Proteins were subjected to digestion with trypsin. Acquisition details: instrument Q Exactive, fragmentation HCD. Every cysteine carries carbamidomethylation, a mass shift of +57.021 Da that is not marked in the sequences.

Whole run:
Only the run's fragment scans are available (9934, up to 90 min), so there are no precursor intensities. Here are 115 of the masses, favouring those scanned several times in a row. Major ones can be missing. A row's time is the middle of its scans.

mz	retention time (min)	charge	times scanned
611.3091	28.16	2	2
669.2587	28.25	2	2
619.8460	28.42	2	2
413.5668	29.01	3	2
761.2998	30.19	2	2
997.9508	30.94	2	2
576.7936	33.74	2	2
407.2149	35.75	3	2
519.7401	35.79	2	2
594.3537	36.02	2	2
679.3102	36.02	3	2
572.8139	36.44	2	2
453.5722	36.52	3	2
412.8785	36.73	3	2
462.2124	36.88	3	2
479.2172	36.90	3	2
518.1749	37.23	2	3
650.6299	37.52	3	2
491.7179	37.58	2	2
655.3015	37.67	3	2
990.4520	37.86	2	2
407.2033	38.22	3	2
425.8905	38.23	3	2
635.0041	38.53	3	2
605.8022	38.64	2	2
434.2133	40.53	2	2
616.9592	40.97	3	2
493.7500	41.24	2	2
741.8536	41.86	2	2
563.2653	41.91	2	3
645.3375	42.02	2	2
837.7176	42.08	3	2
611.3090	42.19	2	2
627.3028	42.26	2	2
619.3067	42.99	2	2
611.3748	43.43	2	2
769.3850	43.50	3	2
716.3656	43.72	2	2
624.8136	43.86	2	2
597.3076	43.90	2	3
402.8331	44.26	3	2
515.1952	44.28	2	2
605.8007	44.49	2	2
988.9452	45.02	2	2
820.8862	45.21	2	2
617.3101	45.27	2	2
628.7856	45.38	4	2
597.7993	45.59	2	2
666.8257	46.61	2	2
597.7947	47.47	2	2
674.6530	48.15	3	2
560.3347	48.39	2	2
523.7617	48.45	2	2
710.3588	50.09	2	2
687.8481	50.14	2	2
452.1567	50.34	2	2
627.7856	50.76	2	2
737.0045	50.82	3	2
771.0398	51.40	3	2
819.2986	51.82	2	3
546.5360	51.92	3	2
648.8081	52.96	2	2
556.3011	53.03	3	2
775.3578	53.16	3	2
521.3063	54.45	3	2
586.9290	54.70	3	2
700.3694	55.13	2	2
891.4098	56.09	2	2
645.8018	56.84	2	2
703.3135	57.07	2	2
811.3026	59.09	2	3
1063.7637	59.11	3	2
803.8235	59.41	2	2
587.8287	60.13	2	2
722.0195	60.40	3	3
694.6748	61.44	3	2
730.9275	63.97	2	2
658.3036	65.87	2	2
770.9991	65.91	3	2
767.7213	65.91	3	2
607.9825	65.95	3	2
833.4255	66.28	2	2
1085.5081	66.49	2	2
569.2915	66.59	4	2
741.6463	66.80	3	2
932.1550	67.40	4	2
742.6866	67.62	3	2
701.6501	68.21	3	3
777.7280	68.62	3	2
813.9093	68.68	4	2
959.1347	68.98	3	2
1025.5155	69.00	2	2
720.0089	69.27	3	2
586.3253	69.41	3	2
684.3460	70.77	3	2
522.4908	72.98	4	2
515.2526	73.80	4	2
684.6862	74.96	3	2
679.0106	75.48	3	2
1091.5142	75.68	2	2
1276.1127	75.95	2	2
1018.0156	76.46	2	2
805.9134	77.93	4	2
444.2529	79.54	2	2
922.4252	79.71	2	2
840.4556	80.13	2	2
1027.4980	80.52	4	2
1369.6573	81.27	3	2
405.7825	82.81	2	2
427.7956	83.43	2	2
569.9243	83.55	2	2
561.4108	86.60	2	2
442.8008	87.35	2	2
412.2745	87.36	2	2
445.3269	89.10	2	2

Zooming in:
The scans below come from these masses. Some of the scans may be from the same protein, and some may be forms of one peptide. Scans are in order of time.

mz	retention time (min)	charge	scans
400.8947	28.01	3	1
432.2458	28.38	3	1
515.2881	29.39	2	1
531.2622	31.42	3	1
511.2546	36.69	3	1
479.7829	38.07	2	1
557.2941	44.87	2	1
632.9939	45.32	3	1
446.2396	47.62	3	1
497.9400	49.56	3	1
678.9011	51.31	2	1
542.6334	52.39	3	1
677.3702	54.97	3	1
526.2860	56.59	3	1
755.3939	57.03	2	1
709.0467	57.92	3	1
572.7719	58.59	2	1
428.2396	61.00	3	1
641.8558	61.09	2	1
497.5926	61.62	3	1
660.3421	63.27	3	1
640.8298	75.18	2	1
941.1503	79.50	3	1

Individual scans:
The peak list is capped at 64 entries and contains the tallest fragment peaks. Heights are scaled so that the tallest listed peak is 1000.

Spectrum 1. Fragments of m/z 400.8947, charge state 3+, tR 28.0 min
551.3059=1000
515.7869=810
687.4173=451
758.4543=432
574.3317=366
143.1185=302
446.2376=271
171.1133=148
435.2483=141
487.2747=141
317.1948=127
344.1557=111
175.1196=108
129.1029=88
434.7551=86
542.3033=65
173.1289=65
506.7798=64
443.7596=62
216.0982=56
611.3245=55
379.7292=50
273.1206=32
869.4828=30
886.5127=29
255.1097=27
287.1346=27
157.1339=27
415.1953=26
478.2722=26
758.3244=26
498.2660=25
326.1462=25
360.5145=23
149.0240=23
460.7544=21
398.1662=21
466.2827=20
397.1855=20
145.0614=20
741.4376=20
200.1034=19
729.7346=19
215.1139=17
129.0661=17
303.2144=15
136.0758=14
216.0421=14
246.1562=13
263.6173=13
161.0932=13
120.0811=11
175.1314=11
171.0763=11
ID: VAGSQALKEAAR, probability 99%
Fragment ions:
551.3059=1000 y11++
515.7869=810 y10++
687.4173=451 y6
758.4543=432 y7
574.3317=366 y5
143.1185=302 a2
446.2376=271 y4
171.1133=148 b2
435.2483=141 y8-NH3++
487.2747=141 y9++
317.1948=127 y3
344.1557=111 internal-AGSQ
175.1196=108 y1
129.1029=88 ?
434.7551=86 y8-H2O++
542.3033=65 y11-H2O++
173.1289=65 ?
506.7798=64 y10-H2O++
443.7596=62 y8++
216.0982=56 internal-SQ
611.3245=55 ?
379.7292=50 y7++
273.1206=32 internal-GSQ
869.4828=30 y8-NH3
886.5127=29 y8
255.1097=27 internal-GSQ-H2O
287.1346=27 internal-SQA
157.1339=27 ?
415.1953=26 ?
478.2722=26 ?
758.3244=26 ?
498.2660=25 ?
326.1462=25 ?
360.5145=23 ?
149.0240=23 ?
460.7544=21 ?
398.1662=21 ?
466.2827=20 ?
397.1855=20 ?
145.0614=20 internal-GS
741.4376=20 ?
200.1034=19 internal-QA
729.7346=19 ?
215.1139=17 ?
129.0661=17 internal-AG
303.2144=15 ?
136.0758=14 ?
216.0421=14 ?
246.1562=13 y2
263.6173=13 ?
161.0932=13 ?
120.0811=11 ?
175.1314=11 ?
171.0763=11 ?

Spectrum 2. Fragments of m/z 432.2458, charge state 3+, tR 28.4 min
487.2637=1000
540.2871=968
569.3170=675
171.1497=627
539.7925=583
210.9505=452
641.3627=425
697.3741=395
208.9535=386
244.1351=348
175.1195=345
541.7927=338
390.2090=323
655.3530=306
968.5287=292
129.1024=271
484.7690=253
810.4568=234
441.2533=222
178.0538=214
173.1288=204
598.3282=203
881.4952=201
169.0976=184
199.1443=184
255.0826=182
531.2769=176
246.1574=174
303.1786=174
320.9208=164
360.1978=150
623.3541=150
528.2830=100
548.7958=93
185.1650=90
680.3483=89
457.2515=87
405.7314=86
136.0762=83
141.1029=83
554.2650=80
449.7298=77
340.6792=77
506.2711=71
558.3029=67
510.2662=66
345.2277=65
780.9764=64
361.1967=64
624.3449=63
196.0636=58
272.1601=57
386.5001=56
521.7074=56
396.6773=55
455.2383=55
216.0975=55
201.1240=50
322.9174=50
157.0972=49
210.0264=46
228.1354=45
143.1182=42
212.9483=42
ID: VVQSAIQHSVAR, probability 99%
Fragment ions:
487.2637=1000 ?
540.2871=968 y10-NH3++
569.3170=675 y5
171.1497=627 a2
539.7925=583 y10-H2O++
210.9505=452 ?
641.3627=425 ?
697.3741=395 y6
208.9535=386 ?
244.1351=348 ?
175.1195=345 y1
541.7927=338 ?
390.2090=323 ?
655.3530=306 ?
968.5287=292 y9
129.1024=271 ?
484.7690=253 y9++
810.4568=234 y7
441.2533=222 y8++
178.0538=214 ?
173.1288=204 ?
598.3282=203 y11++
881.4952=201 y8
169.0976=184 ?
199.1443=184 b2
255.0826=182 ?
531.2769=176 ?
246.1574=174 y2
303.1786=174 ?
320.9208=164 ?
360.1978=150 ?
623.3541=150 ?
528.2830=100 ?
548.7958=93 y10++
185.1650=90 ?
680.3483=89 y6-NH3
457.2515=87 ?
405.7314=86 y7++
136.0762=83 ?
141.1029=83 ?
554.2650=80 ?
449.7298=77 ?
340.6792=77 y6-NH3++
506.2711=71 ?
558.3029=67 ?
510.2662=66 ?
345.2277=65 y3
780.9764=64 ?
361.1967=64 ?
624.3449=63 ?
196.0636=58 ?
272.1601=57 internal-SAI
386.5001=56 ?
521.7074=56 ?
396.6773=55 ?
455.2383=55 ?
216.0975=55 internal-QS
201.1240=50 ?
322.9174=50 ?
157.0972=49 ?
210.0264=46 ?
228.1354=45 internal-VQ
143.1182=42 ?
212.9483=42 ?

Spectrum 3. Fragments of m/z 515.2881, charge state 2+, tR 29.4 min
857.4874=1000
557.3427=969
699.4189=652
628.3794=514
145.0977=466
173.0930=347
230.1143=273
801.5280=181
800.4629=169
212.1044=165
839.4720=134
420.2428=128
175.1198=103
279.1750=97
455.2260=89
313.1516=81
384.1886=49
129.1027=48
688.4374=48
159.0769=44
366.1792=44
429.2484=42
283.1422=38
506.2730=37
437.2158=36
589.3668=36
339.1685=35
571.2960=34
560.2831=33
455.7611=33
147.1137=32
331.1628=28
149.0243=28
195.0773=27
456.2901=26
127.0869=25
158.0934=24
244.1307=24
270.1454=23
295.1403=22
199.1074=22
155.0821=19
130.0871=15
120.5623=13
ID: TAGTAAPTALR, probability 99%
Fragment ions:
857.4874=1000 y9
557.3427=969 y5
699.4189=652 y7
628.3794=514 y6
145.0977=466 a2
173.0930=347 b2
230.1143=273 b3
801.5280=181 ?
800.4629=169 y8
212.1044=165 b3-H2O
839.4720=134 y9-H2O
420.2428=128 y9-H2O++
175.1198=103 y1
279.1750=97 y5++
455.2260=89 b6-H2O
313.1516=81 b4-H2O
384.1886=49 b5-H2O
129.1027=48 ?
688.4374=48 ?
159.0769=44 internal-GT
366.1792=44 ?
429.2484=42 y9++
283.1422=38 ?
506.2730=37 ?
437.2158=36 ?
589.3668=36 ?
339.1685=35 ?
571.2960=34 ?
560.2831=33 ?
455.7611=33 y10-H2O++
147.1137=32 ?
331.1628=28 b4
149.0243=28 ?
195.0773=27 ?
456.2901=26 ?
127.0869=25 ?
158.0934=24 y1-NH3
244.1307=24 internal-TAA
270.1454=23 internal-APT
295.1403=22 ?
199.1074=22 internal-PT
155.0821=19 b2-H2O
130.0871=15 ?
120.5623=13 ?

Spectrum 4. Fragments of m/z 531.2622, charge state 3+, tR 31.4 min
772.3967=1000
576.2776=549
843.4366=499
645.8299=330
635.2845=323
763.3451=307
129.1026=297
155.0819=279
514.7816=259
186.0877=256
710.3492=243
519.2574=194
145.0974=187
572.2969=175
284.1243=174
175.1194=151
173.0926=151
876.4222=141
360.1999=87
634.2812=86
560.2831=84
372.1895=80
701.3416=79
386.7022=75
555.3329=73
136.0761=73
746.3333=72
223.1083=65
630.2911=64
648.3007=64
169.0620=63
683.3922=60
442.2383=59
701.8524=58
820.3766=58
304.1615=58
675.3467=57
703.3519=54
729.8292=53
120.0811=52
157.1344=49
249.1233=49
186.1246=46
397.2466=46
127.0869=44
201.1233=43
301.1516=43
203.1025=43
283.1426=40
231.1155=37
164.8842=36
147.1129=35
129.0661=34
ID: ATEFDGKAPVSEQGR, probability 99%
Fragment ions:
772.3967=1000 y7
576.2776=549 y5
843.4366=499 y8
645.8299=330 y12++
635.2845=323 ?
763.3451=307 ?
129.1026=297 ?
155.0819=279 b2-H2O
514.7816=259 y10++
186.0877=256 internal-QG
710.3492=243 y13++
519.2574=194 ?
145.0974=187 a2
572.2969=175 y11++
284.1243=174 b3-H2O
175.1194=151 y1
173.0926=151 b2
876.4222=141 ?
360.1999=87 y3
634.2812=86 ?
560.2831=84 ?
372.1895=80 internal-DGKA
701.3416=79 y13-H2O++
386.7022=75 y7++
555.3329=73 ?
136.0761=73 ?
746.3333=72 ?
223.1083=65 ?
630.2911=64 ?
648.3007=64 ?
169.0620=63 ?
683.3922=60 ?
442.2383=59 ?
701.8524=58 ?
820.3766=58 b8
304.1615=58 ?
675.3467=57 y6
703.3519=54 ?
729.8292=53 ?
120.0811=52 Imm-F
157.1344=49 ?
249.1233=49 ?
186.1246=46 internal-GK
397.2466=46 ?
127.0869=44 ?
201.1233=43 ?
301.1516=43 internal-DGK
203.1025=43 ?
283.1426=40 ?
231.1155=37 ?
164.8842=36 ?
147.1129=35 ?
129.0661=34 ?

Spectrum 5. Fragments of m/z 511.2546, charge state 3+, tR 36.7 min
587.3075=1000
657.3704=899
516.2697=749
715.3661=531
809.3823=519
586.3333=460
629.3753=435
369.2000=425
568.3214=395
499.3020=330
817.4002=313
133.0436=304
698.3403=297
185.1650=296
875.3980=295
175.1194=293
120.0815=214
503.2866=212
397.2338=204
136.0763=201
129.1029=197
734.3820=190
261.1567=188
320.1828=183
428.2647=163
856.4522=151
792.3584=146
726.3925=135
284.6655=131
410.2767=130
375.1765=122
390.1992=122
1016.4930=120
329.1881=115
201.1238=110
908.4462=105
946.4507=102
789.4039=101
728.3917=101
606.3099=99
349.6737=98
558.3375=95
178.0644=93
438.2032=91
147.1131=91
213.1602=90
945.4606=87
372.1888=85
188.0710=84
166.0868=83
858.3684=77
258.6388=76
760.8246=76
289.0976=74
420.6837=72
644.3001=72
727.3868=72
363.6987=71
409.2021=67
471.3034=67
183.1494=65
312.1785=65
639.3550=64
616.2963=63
ID: RTGLASACQAFGHR, probability 99%
Fragment ions:
587.3075=1000 y5
657.3704=899 b7
516.2697=749 y4
715.3661=531 y6
809.3823=519 ?
586.3333=460 b6
629.3753=435 a7
369.2000=425 y3
568.3214=395 b6-H2O
499.3020=330 b5
817.4002=313 b8
133.0436=304 Imm-C(cam)
698.3403=297 y6-NH3
185.1650=296 ?
875.3980=295 y7
175.1194=293 y1
120.0815=214 Imm-F
503.2866=212 ?
397.2338=204 ?
136.0763=201 ?
129.1029=197 ?
734.3820=190 ?
261.1567=188 ?
320.1828=183 b7-H2O++
428.2647=163 b4
856.4522=151 ?
792.3584=146 ?
726.3925=135 ?
284.6655=131 b6-H2O++
410.2767=130 ?
375.1765=122 ?
390.1992=122 ?
1016.4930=120 b10
329.1881=115 b7++
201.1238=110 ?
908.4462=105 ?
946.4507=102 ?
789.4039=101 a8
728.3917=101 ?
606.3099=99 ?
349.6737=98 y6-NH3++
558.3375=95 a6
178.0644=93 ?
438.2032=91 y7++
147.1131=91 ?
213.1602=90 ?
945.4606=87 b9
372.1888=85 ?
188.0710=84 ?
166.0868=83 ?
858.3684=77 y7-NH3
258.6388=76 y4++
760.8246=76 ?
289.0976=74 internal-CQ
420.6837=72 ?
644.3001=72 ?
727.3868=72 ?
363.6987=71 ?
409.2021=67 b8++
471.3034=67 a5
183.1494=65 ?
312.1785=65 y2
639.3550=64 b7-H2O
616.2963=63 ?
Probable co-eluting peptide: IVTREEQF (2+, m/z 511.27): 166.0868 [y1]; 213.1602 [b2]; 728.3917 [b6]; 809.3823 [y6]; 856.4522 [b7]; 908.4462 [y7]

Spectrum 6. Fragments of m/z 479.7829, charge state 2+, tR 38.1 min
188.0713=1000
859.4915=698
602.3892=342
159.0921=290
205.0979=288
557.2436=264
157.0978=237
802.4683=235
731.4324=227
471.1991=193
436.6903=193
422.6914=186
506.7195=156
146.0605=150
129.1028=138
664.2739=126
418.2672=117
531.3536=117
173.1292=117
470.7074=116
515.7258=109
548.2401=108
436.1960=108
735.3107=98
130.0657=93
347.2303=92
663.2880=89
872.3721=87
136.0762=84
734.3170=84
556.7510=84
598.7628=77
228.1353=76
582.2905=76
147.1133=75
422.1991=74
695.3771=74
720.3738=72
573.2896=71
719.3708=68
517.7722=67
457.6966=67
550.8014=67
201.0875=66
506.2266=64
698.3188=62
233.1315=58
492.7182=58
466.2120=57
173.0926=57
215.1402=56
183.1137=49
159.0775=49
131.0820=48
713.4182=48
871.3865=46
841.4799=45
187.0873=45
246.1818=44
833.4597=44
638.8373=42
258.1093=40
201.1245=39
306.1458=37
ID: VGAEALATVK, probability 99%
Fragment ions:
188.0713=1000 ?
859.4915=698 y9
602.3892=342 y6
159.0921=290 ?
205.0979=288 ?
557.2436=264 ?
157.0978=237 b2
802.4683=235 y8
731.4324=227 y7
471.1991=193 ?
436.6903=193 ?
422.6914=186 ?
506.7195=156 ?
146.0605=150 ?
129.1028=138 a2
664.2739=126 ?
418.2672=117 y4
531.3536=117 y5
173.1292=117 ?
470.7074=116 ?
515.7258=109 ?
548.2401=108 ?
436.1960=108 ?
735.3107=98 ?
130.0657=93 ?
347.2303=92 y3
663.2880=89 ?
872.3721=87 ?
136.0762=84 ?
734.3170=84 ?
556.7510=84 ?
598.7628=77 ?
228.1353=76 b3
582.2905=76 ?
147.1133=75 y1
422.1991=74 ?
695.3771=74 b8-H2O
720.3738=72 ?
573.2896=71 ?
719.3708=68 ?
517.7722=67 ?
457.6966=67 ?
550.8014=67 ?
201.0875=66 ?
506.2266=64 ?
698.3188=62 ?
233.1315=58 ?
492.7182=58 ?
466.2120=57 ?
173.0926=57 ?
215.1402=56 ?
183.1137=49 ?
159.0775=49 ?
131.0820=48 ?
713.4182=48 y7-H2O
871.3865=46 ?
841.4799=45 y9-H2O
187.0873=45 ?
246.1818=44 y2
833.4597=44 ?
638.8373=42 ?
258.1093=40 internal-GAE
201.1245=39 ?
306.1458=37 ?

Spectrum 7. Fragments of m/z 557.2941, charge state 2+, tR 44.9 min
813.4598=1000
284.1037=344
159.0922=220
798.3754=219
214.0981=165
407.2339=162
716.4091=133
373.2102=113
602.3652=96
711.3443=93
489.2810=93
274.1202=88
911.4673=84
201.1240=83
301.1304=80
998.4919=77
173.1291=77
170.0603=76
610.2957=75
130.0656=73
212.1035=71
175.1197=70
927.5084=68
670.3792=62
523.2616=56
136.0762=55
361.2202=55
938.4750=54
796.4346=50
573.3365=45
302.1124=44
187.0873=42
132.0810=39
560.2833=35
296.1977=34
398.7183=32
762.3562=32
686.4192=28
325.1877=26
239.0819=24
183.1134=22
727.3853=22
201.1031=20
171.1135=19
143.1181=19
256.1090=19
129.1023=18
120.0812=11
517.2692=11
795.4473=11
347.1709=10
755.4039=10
ID: WNPNIQSVR, probability 99%
Fragment ions:
813.4598=1000 y7
284.1037=344 b2-NH3
159.0922=220 Imm-W
798.3754=219 ?
214.0981=165 ?
407.2339=162 y7++
716.4091=133 y6
373.2102=113 ?
602.3652=96 y5
711.3443=93 ?
489.2810=93 y4
274.1202=88 ?
911.4673=84 ?
201.1240=83 ?
301.1304=80 b2
998.4919=77 ?
173.1291=77 ?
170.0603=76 ?
610.2957=75 ?
130.0656=73 ?
212.1035=71 internal-NP
175.1197=70 y1
927.5084=68 y8
670.3792=62 ?
523.2616=56 ?
136.0762=55 ?
361.2202=55 y3
938.4750=54 ?
796.4346=50 y7-NH3
573.3365=45 ?
302.1124=44 ?
187.0873=42 ?
132.0810=39 ?
560.2833=35 ?
296.1977=34 ?
398.7183=32 y7-NH3++
762.3562=32 ?
686.4192=28 ?
325.1877=26 internal-PNI
239.0819=24 ?
183.1134=22 ?
727.3853=22 ?
201.1031=20 ?
171.1135=19 ?
143.1181=19 ?
256.1090=19 ?
129.1023=18 ?
120.0812=11 ?
517.2692=11 ?
795.4473=11 y7-H2O
347.1709=10 ?
755.4039=10 ?
Probable co-eluting peptide: ISISTSGGSFR (2+, m/z 556.29): 201.1240 [b2]; 523.2616 [y5]; 610.2957 [y6]; 711.3443 [y7]; 798.3754 [y8]; 911.4673 [y9]; 998.4919 [y10]

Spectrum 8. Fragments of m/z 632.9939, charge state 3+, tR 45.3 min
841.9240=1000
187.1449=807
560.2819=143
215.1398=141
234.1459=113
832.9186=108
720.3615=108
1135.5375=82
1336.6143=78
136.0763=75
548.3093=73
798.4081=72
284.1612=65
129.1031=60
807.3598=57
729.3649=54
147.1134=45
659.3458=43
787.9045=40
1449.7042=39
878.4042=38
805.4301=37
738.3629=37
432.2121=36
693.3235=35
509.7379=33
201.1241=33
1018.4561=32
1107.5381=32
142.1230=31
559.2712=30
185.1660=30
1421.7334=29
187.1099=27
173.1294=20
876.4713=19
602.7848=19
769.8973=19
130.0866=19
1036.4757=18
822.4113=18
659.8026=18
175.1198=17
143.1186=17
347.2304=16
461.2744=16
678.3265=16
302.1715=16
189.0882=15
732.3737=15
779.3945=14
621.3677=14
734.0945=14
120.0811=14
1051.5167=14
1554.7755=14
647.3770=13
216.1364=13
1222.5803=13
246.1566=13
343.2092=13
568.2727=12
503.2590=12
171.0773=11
ID: TISGVYRDEAGTVSNISK, probability 99%
Fragment ions:
841.9240=1000 y16++
187.1449=807 a2
560.2819=143 ?
215.1398=141 b2
234.1459=113 y2
832.9186=108 y16-H2O++
720.3615=108 y13++
1135.5375=82 ?
1336.6143=78 ?
136.0763=75 Imm-Y
548.3093=73 y5
798.4081=72 y15++
284.1612=65 b3-H2O
129.1031=60 y1-H2O
807.3598=57 ?
729.3649=54 ?
147.1134=45 y1
659.3458=43 ?
787.9045=40 ?
1449.7042=39 ?
878.4042=38 ?
805.4301=37 ?
738.3629=37 ?
432.2121=36 ?
693.3235=35 ?
509.7379=33 ?
201.1241=33 internal-IS
1018.4561=32 ?
1107.5381=32 ?
142.1230=31 ?
559.2712=30 ?
185.1660=30 ?
1421.7334=29 ?
187.1099=27 internal-VS
173.1294=20 internal-IS-CO
876.4713=19 ?
602.7848=19 ?
769.8973=19 y14++
130.0866=19 y1-NH3
1036.4757=18 ?
822.4113=18 ?
659.8026=18 ?
175.1198=17 ?
143.1186=17 ?
347.2304=16 y3
461.2744=16 y4
678.3265=16 ?
302.1715=16 b3
189.0882=15 ?
732.3737=15 ?
779.3945=14 ?
621.3677=14 ?
734.0945=14 ?
120.0811=14 ?
1051.5167=14 ?
1554.7755=14 ?
647.3770=13 y6
216.1364=13 y2-H2O
1222.5803=13 ?
246.1566=13 ?
343.2092=13 ?
568.2727=12 ?
503.2590=12 ?
171.0773=11 ?

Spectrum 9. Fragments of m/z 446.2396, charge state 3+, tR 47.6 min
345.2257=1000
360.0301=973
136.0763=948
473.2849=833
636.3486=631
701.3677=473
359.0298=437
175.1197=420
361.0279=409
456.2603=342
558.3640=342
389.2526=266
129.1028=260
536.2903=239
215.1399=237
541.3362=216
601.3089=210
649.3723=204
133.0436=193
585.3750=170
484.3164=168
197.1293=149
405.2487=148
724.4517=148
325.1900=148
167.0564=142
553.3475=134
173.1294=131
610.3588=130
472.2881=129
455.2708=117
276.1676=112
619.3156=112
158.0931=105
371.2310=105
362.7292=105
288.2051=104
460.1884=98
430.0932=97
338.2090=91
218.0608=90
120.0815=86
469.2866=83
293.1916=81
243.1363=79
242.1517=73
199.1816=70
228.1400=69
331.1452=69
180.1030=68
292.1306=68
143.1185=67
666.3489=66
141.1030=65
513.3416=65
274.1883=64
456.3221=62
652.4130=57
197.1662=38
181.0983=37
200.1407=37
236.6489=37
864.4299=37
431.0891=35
ID: KIEIGCYQGLR, probability 99%
Fragment ions:
345.2257=1000 y3
360.0301=973 ?
136.0763=948 Imm-Y
473.2849=833 y4
636.3486=631 y5
701.3677=473 b6
359.0298=437 ?
175.1197=420 y1
361.0279=409 ?
456.2603=342 y4-NH3
558.3640=342 ?
389.2526=266 ?
129.1028=260 ?
536.2903=239 ?
215.1399=237 internal-IE-CO
541.3362=216 b5
601.3089=210 ?
649.3723=204 ?
133.0436=193 Imm-C(cam)
585.3750=170 ?
484.3164=168 b4
197.1293=149 ?
405.2487=148 ?
724.4517=148 ?
325.1900=148 ?
167.0564=142 ?
553.3475=134 ?
173.1294=131 ?
610.3588=130 ?
472.2881=129 ?
455.2708=117 y4-H2O
276.1676=112 ?
619.3156=112 ?
158.0931=105 y1-NH3
371.2310=105 b3
362.7292=105 ?
288.2051=104 y2
460.1884=98 internal-EIGC
430.0932=97 ?
338.2090=91 ?
218.0608=90 internal-GC
120.0815=86 ?
469.2866=83 ?
293.1916=81 ?
243.1363=79 internal-IE
242.1517=73 ?
199.1816=70 ?
228.1400=69 ?
331.1452=69 internal-IGC
180.1030=68 ?
292.1306=68 internal-YQ
143.1185=67 ?
666.3489=66 ?
141.1030=65 ?
513.3416=65 a5
274.1883=64 ?
456.3221=62 a4
652.4130=57 ?
197.1662=38 ?
181.0983=37 ?
200.1407=37 ?
236.6489=37 ?
864.4299=37 b7
431.0891=35 ?

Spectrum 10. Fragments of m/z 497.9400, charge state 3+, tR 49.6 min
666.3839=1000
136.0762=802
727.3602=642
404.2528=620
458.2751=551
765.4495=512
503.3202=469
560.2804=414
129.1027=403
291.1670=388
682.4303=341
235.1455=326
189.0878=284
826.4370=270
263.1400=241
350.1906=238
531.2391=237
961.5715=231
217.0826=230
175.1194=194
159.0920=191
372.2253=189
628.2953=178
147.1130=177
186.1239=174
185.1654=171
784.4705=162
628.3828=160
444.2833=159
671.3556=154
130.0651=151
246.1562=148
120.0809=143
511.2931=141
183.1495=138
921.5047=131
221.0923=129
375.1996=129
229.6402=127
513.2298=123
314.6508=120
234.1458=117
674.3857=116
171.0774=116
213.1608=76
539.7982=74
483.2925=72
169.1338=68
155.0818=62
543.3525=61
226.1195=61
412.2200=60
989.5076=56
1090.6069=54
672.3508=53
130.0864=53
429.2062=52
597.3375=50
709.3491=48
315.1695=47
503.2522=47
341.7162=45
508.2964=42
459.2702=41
ID: SEGKEPVVYVLGSK, probability 99%
Fragment ions:
666.3839=1000 y6
136.0762=802 Imm-Y
727.3602=642 b7
404.2528=620 y4
458.2751=551 ?
765.4495=512 y7
503.3202=469 y5
560.2804=414 ?
129.1027=403 y1-H2O
291.1670=388 y3
682.4303=341 ?
235.1455=326 internal-VY-CO
189.0878=284 a2
826.4370=270 b8
263.1400=241 internal-VY
350.1906=238 ?
531.2391=237 b5
961.5715=231 y9
217.0826=230 b2
175.1194=194 ?
159.0920=191 ?
372.2253=189 ?
628.2953=178 b6
147.1130=177 y1
186.1239=174 internal-GK
185.1654=171 internal-VL-CO
784.4705=162 ?
628.3828=160 ?
444.2833=159 ?
671.3556=154 ?
130.0651=151 ?
246.1562=148 ?
120.0809=143 ?
511.2931=141 ?
183.1495=138 ?
921.5047=131 ?
221.0923=129 ?
375.1996=129 ?
229.6402=127 ?
513.2298=123 b5-H2O
314.6508=120 b6++
234.1458=117 y2
674.3857=116 ?
171.0774=116 ?
213.1608=76 internal-VL
539.7982=74 ?
483.2925=72 ?
169.1338=68 ?
155.0818=62 ?
543.3525=61 ?
226.1195=61 ?
412.2200=60 internal-GKEP
989.5076=56 b9
1090.6069=54 y10
672.3508=53 ?
130.0864=53 y1-NH3
429.2062=52 ?
597.3375=50 ?
709.3491=48 b7-H2O
315.1695=47 internal-EGK
503.2522=47 ?
341.7162=45 ?
508.2964=42 ?
459.2702=41 ?

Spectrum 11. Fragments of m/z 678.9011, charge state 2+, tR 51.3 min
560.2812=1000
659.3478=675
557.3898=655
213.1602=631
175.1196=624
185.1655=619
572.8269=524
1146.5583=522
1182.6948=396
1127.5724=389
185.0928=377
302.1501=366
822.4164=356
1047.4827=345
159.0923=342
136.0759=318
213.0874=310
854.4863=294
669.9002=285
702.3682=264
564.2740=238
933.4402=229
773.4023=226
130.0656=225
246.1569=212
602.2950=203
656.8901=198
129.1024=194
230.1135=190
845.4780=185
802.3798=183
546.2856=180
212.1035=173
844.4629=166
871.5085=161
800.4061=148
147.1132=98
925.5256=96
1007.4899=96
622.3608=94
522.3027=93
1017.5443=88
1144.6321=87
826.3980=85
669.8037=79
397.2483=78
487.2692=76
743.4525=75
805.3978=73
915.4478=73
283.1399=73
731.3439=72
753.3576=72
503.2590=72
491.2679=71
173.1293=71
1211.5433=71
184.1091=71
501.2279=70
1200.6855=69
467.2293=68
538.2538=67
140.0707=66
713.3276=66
ID: LVTTAGAADLLRR, probability 99%
Fragment ions:
560.2812=1000 ?
659.3478=675 ?
557.3898=655 y4
213.1602=631 b2
175.1196=624 y1
185.1655=619 a2
572.8269=524 y11++
1146.5583=522 ?
1182.6948=396 b12
1127.5724=389 ?
185.0928=377 ?
302.1501=366 ?
822.4164=356 ?
1047.4827=345 ?
159.0923=342 ?
136.0759=318 ?
213.0874=310 ?
854.4863=294 y8-NH3
669.9002=285 precursor-H2O++
702.3682=264 ?
564.2740=238 ?
933.4402=229 ?
773.4023=226 ?
130.0656=225 ?
246.1569=212 ?
602.2950=203 ?
656.8901=198 ?
129.1024=194 ?
230.1135=190 internal-TAG
845.4780=185 ?
802.3798=183 ?
546.2856=180 ?
212.1035=173 internal-TAG-H2O
844.4629=166 ?
871.5085=161 y8
800.4061=148 ?
147.1132=98 ?
925.5256=96 y9-NH3
1007.4899=96 ?
622.3608=94 y12++
522.3027=93 y10++
1017.5443=88 ?
1144.6321=87 ?
826.3980=85 ?
669.8037=79 ?
397.2483=78 b4-H2O
487.2692=76 ?
743.4525=75 y6
805.3978=73 ?
915.4478=73 ?
283.1399=73 ?
731.3439=72 ?
753.3576=72 ?
503.2590=72 ?
491.2679=71 ?
173.1293=71 ?
1211.5433=71 ?
184.1091=71 ?
501.2279=70 ?
1200.6855=69 ?
467.2293=68 ?
538.2538=67 ?
140.0707=66 ?
713.3276=66 ?

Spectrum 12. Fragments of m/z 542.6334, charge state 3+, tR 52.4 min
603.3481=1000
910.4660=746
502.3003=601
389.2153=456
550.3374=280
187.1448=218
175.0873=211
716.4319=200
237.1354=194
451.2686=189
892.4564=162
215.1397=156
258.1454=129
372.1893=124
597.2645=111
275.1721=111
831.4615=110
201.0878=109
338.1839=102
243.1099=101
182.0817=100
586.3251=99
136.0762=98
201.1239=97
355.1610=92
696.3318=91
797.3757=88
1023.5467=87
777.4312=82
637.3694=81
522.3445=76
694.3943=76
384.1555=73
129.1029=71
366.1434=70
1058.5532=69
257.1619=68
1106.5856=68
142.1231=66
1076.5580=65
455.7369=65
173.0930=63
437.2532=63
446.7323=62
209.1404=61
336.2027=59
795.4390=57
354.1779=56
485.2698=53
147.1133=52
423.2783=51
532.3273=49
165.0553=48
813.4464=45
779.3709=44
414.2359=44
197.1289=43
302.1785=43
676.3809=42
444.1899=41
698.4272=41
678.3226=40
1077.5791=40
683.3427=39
ID: LTVHVSGTDLTLNQK, probability 99%
Fragment ions:
603.3481=1000 y5
910.4660=746 b9
502.3003=601 y4
389.2153=456 y3
550.3374=280 b5
187.1448=218 a2
175.0873=211 ?
716.4319=200 y6
237.1354=194 internal-VH
451.2686=189 b4
892.4564=162 b9-H2O
215.1397=156 b2
258.1454=129 y2-NH3
372.1893=124 y3-NH3
597.2645=111 ?
275.1721=111 y2
831.4615=110 y7
201.0878=109 ?
338.1839=102 internal-TVH
243.1099=101 internal-NQ
182.0817=100 ?
586.3251=99 y5-NH3
136.0762=98 ?
201.1239=97 internal-TV
355.1610=92 ?
696.3318=91 ?
797.3757=88 ?
1023.5467=87 b10
777.4312=82 b8-H2O
637.3694=81 b6
522.3445=76 a5
694.3943=76 b7
384.1555=73 ?
129.1029=71 y1-H2O
366.1434=70 ?
1058.5532=69 y10-H2O
257.1619=68 y2-H2O
1106.5856=68 b11-H2O
142.1231=66 ?
1076.5580=65 y10
455.7369=65 b9++
173.0930=63 ?
437.2532=63 internal-TVHV
446.7323=62 b9-H2O++
209.1404=61 internal-VH-CO
336.2027=59 internal-VHV
795.4390=57 b8
354.1779=56 ?
485.2698=53 y4-NH3
147.1133=52 y1
423.2783=51 ?
532.3273=49 b5-H2O
165.0553=48 ?
813.4464=45 y7-H2O
779.3709=44 ?
414.2359=44 ?
197.1289=43 b2-H2O
302.1785=43 y5++
676.3809=42 b7-H2O
444.1899=41 ?
698.4272=41 y6-H2O
678.3226=40 ?
1077.5791=40 ?
683.3427=39 ?

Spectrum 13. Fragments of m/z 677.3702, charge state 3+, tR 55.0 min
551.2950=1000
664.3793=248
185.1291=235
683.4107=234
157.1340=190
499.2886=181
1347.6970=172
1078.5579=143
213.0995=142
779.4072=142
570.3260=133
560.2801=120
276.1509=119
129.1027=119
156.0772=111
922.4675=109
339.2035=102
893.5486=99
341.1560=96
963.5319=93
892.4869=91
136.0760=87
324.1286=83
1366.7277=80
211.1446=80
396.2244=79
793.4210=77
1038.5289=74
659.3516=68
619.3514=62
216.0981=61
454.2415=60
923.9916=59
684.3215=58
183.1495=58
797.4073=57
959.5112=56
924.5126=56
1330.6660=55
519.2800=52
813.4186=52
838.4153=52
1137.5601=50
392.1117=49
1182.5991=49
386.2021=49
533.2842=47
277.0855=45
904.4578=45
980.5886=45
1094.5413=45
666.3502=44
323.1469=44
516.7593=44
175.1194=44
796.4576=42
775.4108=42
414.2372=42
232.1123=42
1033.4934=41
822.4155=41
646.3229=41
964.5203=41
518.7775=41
ID: ALVQALNLDDLAEIFTAGR, probability 85%
Fragment ions:
551.2950=1000 y5
664.3793=248 y6
185.1291=235 b2
683.4107=234 ?
157.1340=190 a2
499.2886=181 ?
1347.6970=172 ?
1078.5579=143 ?
213.0995=142 ?
779.4072=142 ?
570.3260=133 ?
560.2801=120 ?
276.1509=119 y5++
129.1027=119 ?
156.0772=111 ?
922.4675=109 ?
339.2035=102 ?
893.5486=99 ?
341.1560=96 ?
963.5319=93 ?
892.4869=91 ?
136.0760=87 ?
324.1286=83 ?
1366.7277=80 b13
211.1446=80 ?
396.2244=79 ?
793.4210=77 y7
1038.5289=74 ?
659.3516=68 ?
619.3514=62 ?
216.0981=61 ?
454.2415=60 ?
923.9916=59 ?
684.3215=58 ?
183.1495=58 ?
797.4073=57 ?
959.5112=56 ?
924.5126=56 ?
1330.6660=55 ?
519.2800=52 ?
813.4186=52 ?
838.4153=52 ?
1137.5601=50 ?
392.1117=49 ?
1182.5991=49 ?
386.2021=49 ?
533.2842=47 y5-H2O
277.0855=45 ?
904.4578=45 ?
980.5886=45 ?
1094.5413=45 ?
666.3502=44 ?
323.1469=44 ?
516.7593=44 ?
175.1194=44 y1
796.4576=42 ?
775.4108=42 y7-H2O
414.2372=42 ?
232.1123=42 ?
1033.4934=41 ?
822.4155=41 ?
646.3229=41 ?
964.5203=41 ?
518.7775=41 ?
Probable co-eluting peptide: M[Oxidation]EDALDNYVIR (2+, m/z 677.82): 277.0855 [b2]; 392.1117 [b3]; 779.4072 [y6]; 892.4869 [y7]; 963.5319 [y8]; 1078.5579 [y9]

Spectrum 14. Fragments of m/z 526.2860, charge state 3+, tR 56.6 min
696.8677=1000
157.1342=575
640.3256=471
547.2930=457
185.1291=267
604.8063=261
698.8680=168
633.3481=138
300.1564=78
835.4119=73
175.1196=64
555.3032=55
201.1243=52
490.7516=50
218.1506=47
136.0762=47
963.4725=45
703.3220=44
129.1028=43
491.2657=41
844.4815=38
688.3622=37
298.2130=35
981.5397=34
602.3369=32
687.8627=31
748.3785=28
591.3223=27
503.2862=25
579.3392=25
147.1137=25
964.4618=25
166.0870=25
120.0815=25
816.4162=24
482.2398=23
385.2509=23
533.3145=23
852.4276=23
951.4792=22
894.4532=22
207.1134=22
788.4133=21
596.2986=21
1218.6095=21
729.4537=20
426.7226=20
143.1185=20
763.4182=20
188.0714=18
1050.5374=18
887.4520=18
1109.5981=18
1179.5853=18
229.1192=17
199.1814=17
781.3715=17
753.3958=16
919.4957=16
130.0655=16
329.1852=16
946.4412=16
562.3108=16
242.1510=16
ID: AILADIQSGEFTRR, probability 99%
Fragment ions:
696.8677=1000 y12++
157.1342=575 a2
640.3256=471 y11++
547.2930=457 y9++
185.1291=267 b2
604.8063=261 y10++
698.8680=168 ?
633.3481=138 ?
300.1564=78 internal-LAD
835.4119=73 y7-NH3
175.1196=64 y1
555.3032=55 ?
201.1243=52 internal-DI-CO
490.7516=50 y8++
218.1506=47 ?
136.0762=47 ?
963.4725=45 y8-NH3
703.3220=44 ?
129.1028=43 ?
491.2657=41 ?
844.4815=38 ?
688.3622=37 y12-H2O++ isotope
298.2130=35 b3
981.5397=34 ?
602.3369=32 ?
687.8627=31 y12-H2O++
748.3785=28 y6-NH3
591.3223=27 ?
503.2862=25 ?
579.3392=25 y4
147.1137=25 ?
964.4618=25 ?
166.0870=25 ?
120.0815=25 Imm-F
816.4162=24 ?
482.2398=23 y8-NH3++
385.2509=23 ?
533.3145=23 ?
852.4276=23 y7
951.4792=22 ?
894.4532=22 ?
207.1134=22 ?
788.4133=21 ?
596.2986=21 y10-NH3++
1218.6095=21 ?
729.4537=20 ?
426.7226=20 y7++
143.1185=20 ?
763.4182=20 ?
188.0714=18 ?
1050.5374=18 ?
887.4520=18 ?
1109.5981=18 ?
1179.5853=18 ?
229.1192=17 internal-DI
199.1814=17 ?
781.3715=17 ?
753.3958=16 ?
919.4957=16 ?
130.0655=16 ?
329.1852=16 internal-IQS
946.4412=16 ?
562.3108=16 y4-NH3
242.1510=16 internal-IQ

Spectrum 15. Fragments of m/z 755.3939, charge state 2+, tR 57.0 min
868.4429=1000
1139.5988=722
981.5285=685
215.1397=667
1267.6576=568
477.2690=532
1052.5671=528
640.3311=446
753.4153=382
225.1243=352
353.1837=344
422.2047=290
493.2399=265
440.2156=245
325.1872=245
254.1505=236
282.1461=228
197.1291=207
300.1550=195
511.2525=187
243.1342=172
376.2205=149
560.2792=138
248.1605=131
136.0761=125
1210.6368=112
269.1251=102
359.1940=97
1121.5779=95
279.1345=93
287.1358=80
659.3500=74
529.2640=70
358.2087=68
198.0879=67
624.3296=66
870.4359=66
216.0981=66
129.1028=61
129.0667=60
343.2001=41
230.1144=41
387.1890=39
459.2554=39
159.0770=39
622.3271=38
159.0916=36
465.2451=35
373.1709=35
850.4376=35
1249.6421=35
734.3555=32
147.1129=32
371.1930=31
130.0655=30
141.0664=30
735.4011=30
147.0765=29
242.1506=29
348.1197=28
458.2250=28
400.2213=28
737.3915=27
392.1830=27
ID: ELGASAIDLYTQTK, probability 99%
Fragment ions:
868.4429=1000 y7
1139.5988=722 y10
981.5285=685 y8
215.1397=667 a2
1267.6576=568 y12
477.2690=532 y4
1052.5671=528 y9
640.3311=446 y5
753.4153=382 y6
225.1243=352 b2-H2O
353.1837=344 b4-H2O
422.2047=290 ?
493.2399=265 ?
440.2156=245 b5-H2O
325.1872=245 ?
254.1505=236 ?
282.1461=228 b3-H2O
197.1291=207 ?
300.1550=195 b3
511.2525=187 b6-H2O
243.1342=172 b2
376.2205=149 y3
560.2792=138 ?
248.1605=131 y2
136.0761=125 Imm-Y
1210.6368=112 y11
269.1251=102 ?
359.1940=97 y3-NH3
1121.5779=95 y10-H2O
279.1345=93 ?
287.1358=80 internal-GASA
659.3500=74 ?
529.2640=70 b6
358.2087=68 y3-H2O
198.0879=67 internal-GAS-H2O
624.3296=66 b7-H2O
870.4359=66 ?
216.0981=66 internal-GAS
129.1028=61 y1-H2O
129.0667=60 internal-GA
343.2001=41 a4
230.1144=41 internal-TQ
387.1890=39 internal-SAID
459.2554=39 y4-H2O
159.0770=39 internal-AS
622.3271=38 y5-H2O
159.0916=36 ?
465.2451=35 ?
373.1709=35 ?
850.4376=35 y7-H2O
1249.6421=35 y12-H2O
734.3555=32 ?
147.1129=32 y1
371.1930=31 b4
130.0655=30 ?
141.0664=30 internal-AS-H2O
735.4011=30 y6-H2O
147.0765=29 ?
242.1506=29 internal-LGA
348.1197=28 ?
458.2250=28 b5
400.2213=28 ?
737.3915=27 ?
392.1830=27 internal-DLY

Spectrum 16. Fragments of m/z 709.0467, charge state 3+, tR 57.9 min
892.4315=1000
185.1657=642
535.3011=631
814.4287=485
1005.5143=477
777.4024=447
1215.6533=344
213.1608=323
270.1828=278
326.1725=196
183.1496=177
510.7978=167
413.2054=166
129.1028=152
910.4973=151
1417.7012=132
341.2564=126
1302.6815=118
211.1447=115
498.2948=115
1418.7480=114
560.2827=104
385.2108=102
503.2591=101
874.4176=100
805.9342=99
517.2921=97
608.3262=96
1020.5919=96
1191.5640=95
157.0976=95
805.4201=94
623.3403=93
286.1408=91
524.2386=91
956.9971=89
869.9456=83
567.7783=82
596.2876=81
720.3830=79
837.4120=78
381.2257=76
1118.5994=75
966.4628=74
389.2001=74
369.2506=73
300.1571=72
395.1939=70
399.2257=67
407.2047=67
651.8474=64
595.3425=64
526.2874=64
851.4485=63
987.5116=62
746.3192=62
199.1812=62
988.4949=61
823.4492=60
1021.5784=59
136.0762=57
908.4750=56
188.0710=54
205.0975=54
ID: IVGVEPIDSPILN[Deamidated]GGQPGPHK, probability 99%
Fragment ions:
892.4315=1000 y9
185.1657=642 a2
535.3011=631 y5
814.4287=485 y16++
1005.5143=477 y10
777.4024=447 y8
1215.6533=344 y12
213.1608=323 b2
270.1828=278 b3
326.1725=196 internal-VEP
183.1496=177 internal-PI-CO
510.7978=167 ?
413.2054=166 internal-PIDS
129.1028=152 y1-H2O
910.4973=151 b9
1417.7012=132 y14
341.2564=126 a4
1302.6815=118 y13
211.1447=115 internal-PI
498.2948=115 b5
1418.7480=114 ?
560.2827=104 ?
385.2108=102 internal-VGVE
503.2591=101 y10++
874.4176=100 ?
805.9342=99 ?
517.2921=97 ?
608.3262=96 y12++
1020.5919=96 ?
1191.5640=95 ?
157.0976=95 internal-VG
805.4201=94 y16-H2O++
623.3403=93 internal-PIDSPI
286.1408=91 internal-GVE
524.2386=91 ?
956.9971=89 y19++
869.9456=83 y17-H2O++
567.7783=82 ?
596.2876=81 ?
720.3830=79 y7
837.4120=78 ?
381.2257=76 y3
1118.5994=75 y11
966.4628=74 ?
389.2001=74 y8++
369.2506=73 b4
300.1571=72 ?
395.1939=70 ?
399.2257=67 internal-ILN[Deamidated]G
407.2047=67 ?
651.8474=64 y13++
595.3425=64 b6
526.2874=64 ?
851.4485=63 ?
987.5116=62 ?
746.3192=62 ?
199.1812=62 ?
988.4949=61 y10-NH3
823.4492=60 b8
1021.5784=59 ?
136.0762=57 ?
908.4750=56 ?
188.0710=54 ?
205.0975=54 ?

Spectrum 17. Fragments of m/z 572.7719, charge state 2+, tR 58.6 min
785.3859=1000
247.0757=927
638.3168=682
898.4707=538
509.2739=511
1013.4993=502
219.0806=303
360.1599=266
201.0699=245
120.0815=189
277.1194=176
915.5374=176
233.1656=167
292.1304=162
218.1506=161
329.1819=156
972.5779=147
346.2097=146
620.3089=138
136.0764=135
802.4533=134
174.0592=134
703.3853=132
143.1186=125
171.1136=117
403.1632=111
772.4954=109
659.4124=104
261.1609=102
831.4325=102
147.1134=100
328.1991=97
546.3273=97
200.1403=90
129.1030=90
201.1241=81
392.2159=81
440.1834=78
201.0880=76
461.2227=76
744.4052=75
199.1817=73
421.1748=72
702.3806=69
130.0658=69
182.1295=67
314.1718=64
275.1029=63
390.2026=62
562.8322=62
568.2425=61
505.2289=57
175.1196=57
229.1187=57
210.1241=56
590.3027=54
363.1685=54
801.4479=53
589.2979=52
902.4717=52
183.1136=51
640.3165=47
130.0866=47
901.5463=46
ID: MDLFEYQAK, probability 99%
Fragment ions:
785.3859=1000 y6
247.0757=927 b2
638.3168=682 y5
898.4707=538 y7
509.2739=511 y4
1013.4993=502 y8
219.0806=303 a2
360.1599=266 b3
201.0699=245 ?
120.0815=189 Imm-F
277.1194=176 internal-FE
915.5374=176 ?
233.1656=167 internal-LF-CO
292.1304=162 internal-YQ
218.1506=161 y2
329.1819=156 y3-NH3
972.5779=147 ?
346.2097=146 y3
620.3089=138 y5-H2O
136.0764=135 Imm-Y
802.4533=134 ?
174.0592=134 ?
703.3853=132 ?
143.1186=125 ?
171.1136=117 ?
403.1632=111 internal-EYQ-H2O
772.4954=109 ?
659.4124=104 ?
261.1609=102 internal-LF
831.4325=102 ?
147.1134=100 y1
328.1991=97 y3-H2O
546.3273=97 ?
200.1403=90 y2-H2O
129.1030=90 y1-H2O
201.1241=81 y2-NH3
392.2159=81 ?
440.1834=78 internal-FEY
201.0880=76 ?
461.2227=76 ?
744.4052=75 ?
199.1817=73 ?
421.1748=72 internal-EYQ
702.3806=69 ?
130.0658=69 ?
182.1295=67 ?
314.1718=64 ?
275.1029=63 ?
390.2026=62 internal-LFE
562.8322=62 ?
568.2425=61 internal-FEYQ
505.2289=57 internal-DLFE
175.1196=57 ?
229.1187=57 internal-DL
210.1241=56 ?
590.3027=54 ?
363.1685=54 internal-YQA
801.4479=53 ?
589.2979=52 ?
902.4717=52 ?
183.1136=51 ?
640.3165=47 ?
130.0866=47 y1-NH3
901.5463=46 ?

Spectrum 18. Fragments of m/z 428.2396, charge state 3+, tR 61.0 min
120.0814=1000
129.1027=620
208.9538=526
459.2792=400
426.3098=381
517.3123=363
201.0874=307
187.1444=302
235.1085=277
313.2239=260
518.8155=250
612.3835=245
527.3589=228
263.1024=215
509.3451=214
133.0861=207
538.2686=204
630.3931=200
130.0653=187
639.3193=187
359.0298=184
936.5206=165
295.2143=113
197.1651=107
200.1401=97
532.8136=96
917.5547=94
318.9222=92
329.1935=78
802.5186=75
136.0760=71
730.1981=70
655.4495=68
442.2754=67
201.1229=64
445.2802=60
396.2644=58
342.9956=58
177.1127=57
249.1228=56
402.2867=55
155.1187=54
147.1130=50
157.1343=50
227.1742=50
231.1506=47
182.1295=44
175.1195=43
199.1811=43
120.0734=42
ID: KALLTKFDFEA, probability 99%
Fragment ions:
120.0814=1000 Imm-F
129.1027=620 ?
208.9538=526 ?
459.2792=400 b8++
426.3098=381 b4
517.3123=363 ?
201.0874=307 y2-H2O
187.1444=302 ?
235.1085=277 ?
313.2239=260 b3
518.8155=250 ?
612.3835=245 ?
527.3589=228 b5
263.1024=215 ?
509.3451=214 b5-H2O
133.0861=207 ?
538.2686=204 internal-KFDF
630.3931=200 ?
130.0653=187 ?
639.3193=187 ?
359.0298=184 ?
936.5206=165 ?
295.2143=113 b3-H2O
197.1651=107 ?
200.1401=97 b2
532.8136=96 b9++
917.5547=94 b8
318.9222=92 ?
329.1935=78 ?
802.5186=75 b7
136.0760=71 ?
730.1981=70 ?
655.4495=68 b6
442.2754=67 ?
201.1229=64 ?
445.2802=60 ?
396.2644=58 ?
342.9956=58 ?
177.1127=57 ?
249.1228=56 ?
402.2867=55 ?
155.1187=54 ?
147.1130=50 ?
157.1343=50 ?
227.1742=50 ?
231.1506=47 ?
182.1295=44 b2-H2O
175.1195=43 ?
199.1811=43 ?
120.0734=42 ?

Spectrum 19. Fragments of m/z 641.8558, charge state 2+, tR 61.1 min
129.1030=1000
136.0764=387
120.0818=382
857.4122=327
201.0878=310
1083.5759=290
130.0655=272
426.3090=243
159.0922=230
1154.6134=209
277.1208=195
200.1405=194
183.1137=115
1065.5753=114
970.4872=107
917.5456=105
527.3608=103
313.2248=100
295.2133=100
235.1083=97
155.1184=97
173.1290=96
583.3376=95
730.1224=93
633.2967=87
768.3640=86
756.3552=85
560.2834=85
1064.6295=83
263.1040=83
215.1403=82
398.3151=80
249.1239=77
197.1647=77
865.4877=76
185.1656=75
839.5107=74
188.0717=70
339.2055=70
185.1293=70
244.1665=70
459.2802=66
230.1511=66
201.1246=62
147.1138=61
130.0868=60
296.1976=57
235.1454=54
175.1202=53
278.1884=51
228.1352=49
The same neutral mass as scan 18, in a different charge state and at about the same time. The peaks in common include that scan's b2, b3, b4, b5, b8 and b8++.
ID: KALLTKFDFEA, probability 99%
Fragment ions:
129.1030=1000 ?
136.0764=387 ?
120.0818=382 Imm-F
857.4122=327 y7
201.0878=310 y2-H2O
1083.5759=290 y9
130.0655=272 ?
426.3090=243 b4
159.0922=230 ?
1154.6134=209 y10
277.1208=195 internal-FE
200.1405=194 b2
183.1137=115 b2-NH3
1065.5753=114 y9-H2O
970.4872=107 y8
917.5456=105 b8
527.3608=103 b5
313.2248=100 b3
295.2133=100 b3-H2O
235.1083=97 internal-FD-CO
155.1184=97 ?
173.1290=96 ?
583.3376=95 ?
730.1224=93 ?
633.2967=87 ?
768.3640=86 ?
756.3552=85 y6
560.2834=85 ?
1064.6295=83 b9
263.1040=83 internal-FD
215.1403=82 internal-LT
398.3151=80 a4
249.1239=77 internal-FE-CO
197.1647=77 ?
865.4877=76 ?
185.1656=75 ?
839.5107=74 ?
188.0717=70 ?
339.2055=70 ?
185.1293=70 internal-AL
244.1665=70 ?
459.2802=66 b8++
230.1511=66 internal-TK
201.1246=62 ?
147.1138=61 ?
130.0868=60 ?
296.1976=57 b3-NH3
235.1454=54 ?
175.1202=53 ?
278.1884=51 ?
228.1352=49 ?

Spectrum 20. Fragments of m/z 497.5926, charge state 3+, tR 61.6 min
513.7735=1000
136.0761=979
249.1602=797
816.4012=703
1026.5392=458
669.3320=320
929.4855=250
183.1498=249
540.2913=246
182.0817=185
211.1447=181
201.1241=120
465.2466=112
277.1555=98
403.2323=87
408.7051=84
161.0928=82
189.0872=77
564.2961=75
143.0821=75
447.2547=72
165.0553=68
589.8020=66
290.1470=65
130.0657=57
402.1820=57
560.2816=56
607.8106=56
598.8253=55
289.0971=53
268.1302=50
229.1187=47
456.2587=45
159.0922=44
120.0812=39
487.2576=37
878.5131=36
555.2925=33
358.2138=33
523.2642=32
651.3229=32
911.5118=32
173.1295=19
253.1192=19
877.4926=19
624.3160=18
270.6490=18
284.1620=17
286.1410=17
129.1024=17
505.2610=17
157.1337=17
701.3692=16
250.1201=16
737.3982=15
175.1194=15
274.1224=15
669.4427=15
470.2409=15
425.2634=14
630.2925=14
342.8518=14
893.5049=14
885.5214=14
ID: YISTPLFEHIRD, probability 99%
Fragment ions:
513.7735=1000 y8++
136.0761=979 Imm-Y
249.1602=797 a2
816.4012=703 y6
1026.5392=458 y8
669.3320=320 y5
929.4855=250 y7
183.1498=249 internal-PL-CO
540.2913=246 y4
182.0817=185 ?
211.1447=181 internal-PL
201.1241=120 internal-IS
465.2466=112 y7++
277.1555=98 b2
403.2323=87 y3
408.7051=84 y6++
161.0928=82 internal-ST-CO
189.0872=77 internal-ST
564.2961=75 y9++
143.0821=75 ?
447.2547=72 ?
165.0553=68 ?
589.8020=66 ?
290.1470=65 y2
130.0657=57 ?
402.1820=57 ?
560.2816=56 ?
607.8106=56 y10++
598.8253=55 ?
289.0971=53 ?
268.1302=50 internal-STP-H2O
229.1187=47 ?
456.2587=45 ?
159.0922=44 ?
120.0812=39 Imm-F
487.2576=37 internal-PLFE
878.5131=36 ?
555.2925=33 y9-H2O++
358.2138=33 internal-PLF
523.2642=32 y4-NH3
651.3229=32 y5-H2O
911.5118=32 ?
173.1295=19 internal-IS-CO
253.1192=19 ?
877.4926=19 ?
624.3160=18 internal-PLFEH
270.6490=18 y4++
284.1620=17 ?
286.1410=17 internal-STP
129.1024=17 ?
505.2610=17 y8-NH3++
157.1337=17 ?
701.3692=16 ?
250.1201=16 ?
737.3982=15 internal-PLFEHI
175.1194=15 ?
274.1224=15 ?
669.4427=15 ?
470.2409=15 ?
425.2634=14 ?
630.2925=14 ?
342.8518=14 ?
893.5049=14 ?
885.5214=14 ?

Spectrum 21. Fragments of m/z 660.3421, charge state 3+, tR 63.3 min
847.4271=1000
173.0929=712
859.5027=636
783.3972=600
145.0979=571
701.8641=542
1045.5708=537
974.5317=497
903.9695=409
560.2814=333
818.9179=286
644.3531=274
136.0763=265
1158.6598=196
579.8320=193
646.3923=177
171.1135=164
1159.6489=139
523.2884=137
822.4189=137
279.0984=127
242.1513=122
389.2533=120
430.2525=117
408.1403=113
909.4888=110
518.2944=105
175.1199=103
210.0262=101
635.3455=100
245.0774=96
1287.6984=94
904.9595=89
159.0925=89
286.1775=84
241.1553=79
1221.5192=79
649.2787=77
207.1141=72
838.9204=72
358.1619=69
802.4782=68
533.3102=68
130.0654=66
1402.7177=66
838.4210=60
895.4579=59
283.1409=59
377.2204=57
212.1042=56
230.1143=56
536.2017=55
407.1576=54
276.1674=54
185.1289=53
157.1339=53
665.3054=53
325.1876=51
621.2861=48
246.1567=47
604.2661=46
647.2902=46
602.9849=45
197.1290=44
ID: TALGAYDELADGGVKELTR, probability 99%
Fragment ions:
847.4271=1000 y16++
173.0929=712 b2
859.5027=636 y8
783.3972=600 y14++
145.0979=571 a2
701.8641=542 y13++
1045.5708=537 y10
974.5317=497 y9
903.9695=409 y17++
560.2814=333 ?
818.9179=286 y15++
644.3531=274 y12++
136.0763=265 Imm-Y
1158.6598=196 y11
579.8320=193 y11++
646.3923=177 y5
171.1135=164 internal-LG
1159.6489=139 ?
523.2884=137 y10++
822.4189=137 ?
279.0984=127 internal-YD
242.1513=122 internal-ALG
389.2533=120 y3
430.2525=117 y8++
408.1403=113 internal-YDE
909.4888=110 ?
518.2944=105 y4
175.1199=103 y1
210.0262=101 ?
635.3455=100 y12-H2O++
245.0774=96 internal-DE
1287.6984=94 y12
904.9595=89 ?
159.0925=89 ?
286.1775=84 b3
241.1553=79 ?
1221.5192=79 ?
649.2787=77 ?
207.1141=72 ?
838.9204=72 y16-NH3++
358.1619=69 internal-DEL
802.4782=68 y7
533.3102=68 ?
130.0654=66 ?
1402.7177=66 y13
838.4210=60 y16-H2O++
895.4579=59 y17-NH3++
283.1409=59 ?
377.2204=57 ?
212.1042=56 ?
230.1143=56 ?
536.2017=55 ?
407.1576=54 internal-GAYD
276.1674=54 y2
185.1289=53 internal-AL
157.1339=53 internal-AL-CO
665.3054=53 ?
325.1876=51 b4-H2O
621.2861=48 ?
246.1567=47 ?
604.2661=46 ?
647.2902=46 ?
602.9849=45 y17+++
197.1290=44 ?

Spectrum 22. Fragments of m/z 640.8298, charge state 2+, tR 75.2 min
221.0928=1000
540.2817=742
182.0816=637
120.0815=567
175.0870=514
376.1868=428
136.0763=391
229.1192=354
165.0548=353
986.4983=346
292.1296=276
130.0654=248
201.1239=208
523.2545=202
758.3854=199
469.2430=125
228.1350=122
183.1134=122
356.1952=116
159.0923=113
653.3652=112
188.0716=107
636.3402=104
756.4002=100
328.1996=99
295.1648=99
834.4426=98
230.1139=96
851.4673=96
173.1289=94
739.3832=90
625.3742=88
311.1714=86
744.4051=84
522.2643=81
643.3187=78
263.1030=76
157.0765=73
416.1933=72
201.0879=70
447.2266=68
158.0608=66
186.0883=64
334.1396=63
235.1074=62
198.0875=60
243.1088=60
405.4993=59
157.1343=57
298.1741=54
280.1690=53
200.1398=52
ID: LDFAPSLGNAIY, probability 99%
Fragment ions:
221.0928=1000 ?
540.2817=742 internal-PSLGNA
182.0816=637 y1
120.0815=567 Imm-F
175.0870=514 ?
376.1868=428 b3
136.0763=391 Imm-Y
229.1192=354 b2
165.0548=353 ?
986.4983=346 b10
292.1296=276 ?
130.0654=248 ?
201.1239=208 a2
523.2545=202 ?
758.3854=199 ?
469.2430=125 internal-PSLGN
228.1350=122 ?
183.1134=122 ?
356.1952=116 internal-LGNA
159.0923=113 ?
653.3652=112 ?
188.0716=107 ?
636.3402=104 ?
756.4002=100 ?
328.1996=99 ?
295.1648=99 y2
834.4426=98 y8
230.1139=96 ?
851.4673=96 ?
173.1289=94 ?
739.3832=90 ?
625.3742=88 ?
311.1714=86 ?
744.4051=84 b7
522.2643=81 ?
643.3187=78 ?
263.1030=76 ?
157.0765=73 ?
416.1933=72 ?
201.0879=70 ?
447.2266=68 b4
158.0608=66 ?
186.0883=64 ?
334.1396=63 internal-DFA
235.1074=62 ?
198.0875=60 ?
243.1088=60 internal-GNA
405.4993=59 ?
157.1343=57 ?
298.1741=54 ?
280.1690=53 ?
200.1398=52 ?

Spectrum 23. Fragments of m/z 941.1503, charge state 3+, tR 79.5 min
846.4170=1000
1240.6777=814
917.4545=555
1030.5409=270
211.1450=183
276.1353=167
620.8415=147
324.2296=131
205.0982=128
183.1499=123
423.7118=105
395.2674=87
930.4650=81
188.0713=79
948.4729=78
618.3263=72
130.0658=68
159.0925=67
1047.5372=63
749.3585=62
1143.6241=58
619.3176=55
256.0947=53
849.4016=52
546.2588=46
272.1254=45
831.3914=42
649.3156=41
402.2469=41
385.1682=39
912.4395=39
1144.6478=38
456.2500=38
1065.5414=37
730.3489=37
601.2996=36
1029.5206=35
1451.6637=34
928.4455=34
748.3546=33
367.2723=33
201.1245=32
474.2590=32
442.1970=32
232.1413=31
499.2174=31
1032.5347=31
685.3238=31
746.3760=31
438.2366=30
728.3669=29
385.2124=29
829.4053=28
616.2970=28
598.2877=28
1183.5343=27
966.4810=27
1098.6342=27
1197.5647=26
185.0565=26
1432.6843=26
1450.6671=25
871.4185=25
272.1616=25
ID: TTSIAYETVVGSDGSLPLLAPMSEVAGR, probability 90%
Fragment ions:
846.4170=1000 y8
1240.6777=814 y12
917.4545=555 y9
1030.5409=270 y10
211.1450=183 internal-LP
276.1353=167 ?
620.8415=147 y12++
324.2296=131 internal-LPL
205.0982=128 ?
183.1499=123 internal-LP-CO
423.7118=105 y8++
395.2674=87 internal-PLLA
930.4650=81 ?
188.0713=79 ?
948.4729=78 b9-H2O
618.3263=72 y6
130.0658=68 ?
159.0925=67 ?
1047.5372=63 b10-H2O
749.3585=62 y7
1143.6241=58 y11
619.3176=55 ?
256.0947=53 ?
849.4016=52 b8-H2O
546.2588=46 ?
272.1254=45 b3-H2O
831.3914=42 ?
649.3156=41 ?
402.2469=41 y4
385.1682=39 ?
912.4395=39 ?
1144.6478=38 ?
456.2500=38 b5-H2O
1065.5414=37 b10
730.3489=37 ?
601.2996=36 y6-NH3
1029.5206=35 ?
1451.6637=34 b15-H2O isotope
928.4455=34 ?
748.3546=33 b7-H2O
367.2723=33 ?
201.1245=32 internal-SI
474.2590=32 b5
442.1970=32 ?
232.1413=31 y2
499.2174=31 ?
1032.5347=31 ?
685.3238=31 ?
746.3760=31 ?
438.2366=30 ?
728.3669=29 ?
385.2124=29 b4-H2O
829.4053=28 ?
616.2970=28 ?
598.2877=28 ?
1183.5343=27 ?
966.4810=27 b9
1098.6342=27 ?
1197.5647=26 ?
185.0565=26 ?
1432.6843=26 ?
1450.6671=25 b15-H2O
871.4185=25 ?
272.1616=25 internal-SIA

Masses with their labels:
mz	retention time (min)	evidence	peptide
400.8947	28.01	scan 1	VAGSQALKEAAR
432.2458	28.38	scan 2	VVQSAIQHSVAR
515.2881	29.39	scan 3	TAGTAAPTALR
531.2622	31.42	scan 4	ATEFDGKAPVSEQGR
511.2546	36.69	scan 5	RTGLASACQAFGHR
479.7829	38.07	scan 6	VGAEALATVK
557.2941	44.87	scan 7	WNPNIQSVR
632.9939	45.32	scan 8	TISGVYRDEAGTVSNISK
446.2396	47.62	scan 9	KIEIGCYQGLR
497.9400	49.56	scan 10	SEGKEPVVYVLGSK
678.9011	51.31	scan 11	LVTTAGAADLLRR
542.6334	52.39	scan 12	LTVHVSGTDLTLNQK
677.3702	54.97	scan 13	ALVQALNLDDLAEIFTAGR
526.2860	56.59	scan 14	AILADIQSGEFTRR
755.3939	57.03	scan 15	ELGASAIDLYTQTK
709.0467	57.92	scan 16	IVGVEPIDSPILN[Deamidated]GGQPGPHK
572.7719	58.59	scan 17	MDLFEYQAK
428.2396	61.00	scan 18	KALLTKFDFEA
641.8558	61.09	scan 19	KALLTKFDFEA
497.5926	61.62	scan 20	YISTPLFEHIRD
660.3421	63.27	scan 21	TALGAYDELADGGVKELTR
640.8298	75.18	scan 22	LDFAPSLGNAIY
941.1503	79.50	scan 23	TTSIAYETVVGSDGSLPLLAPMSEVAGR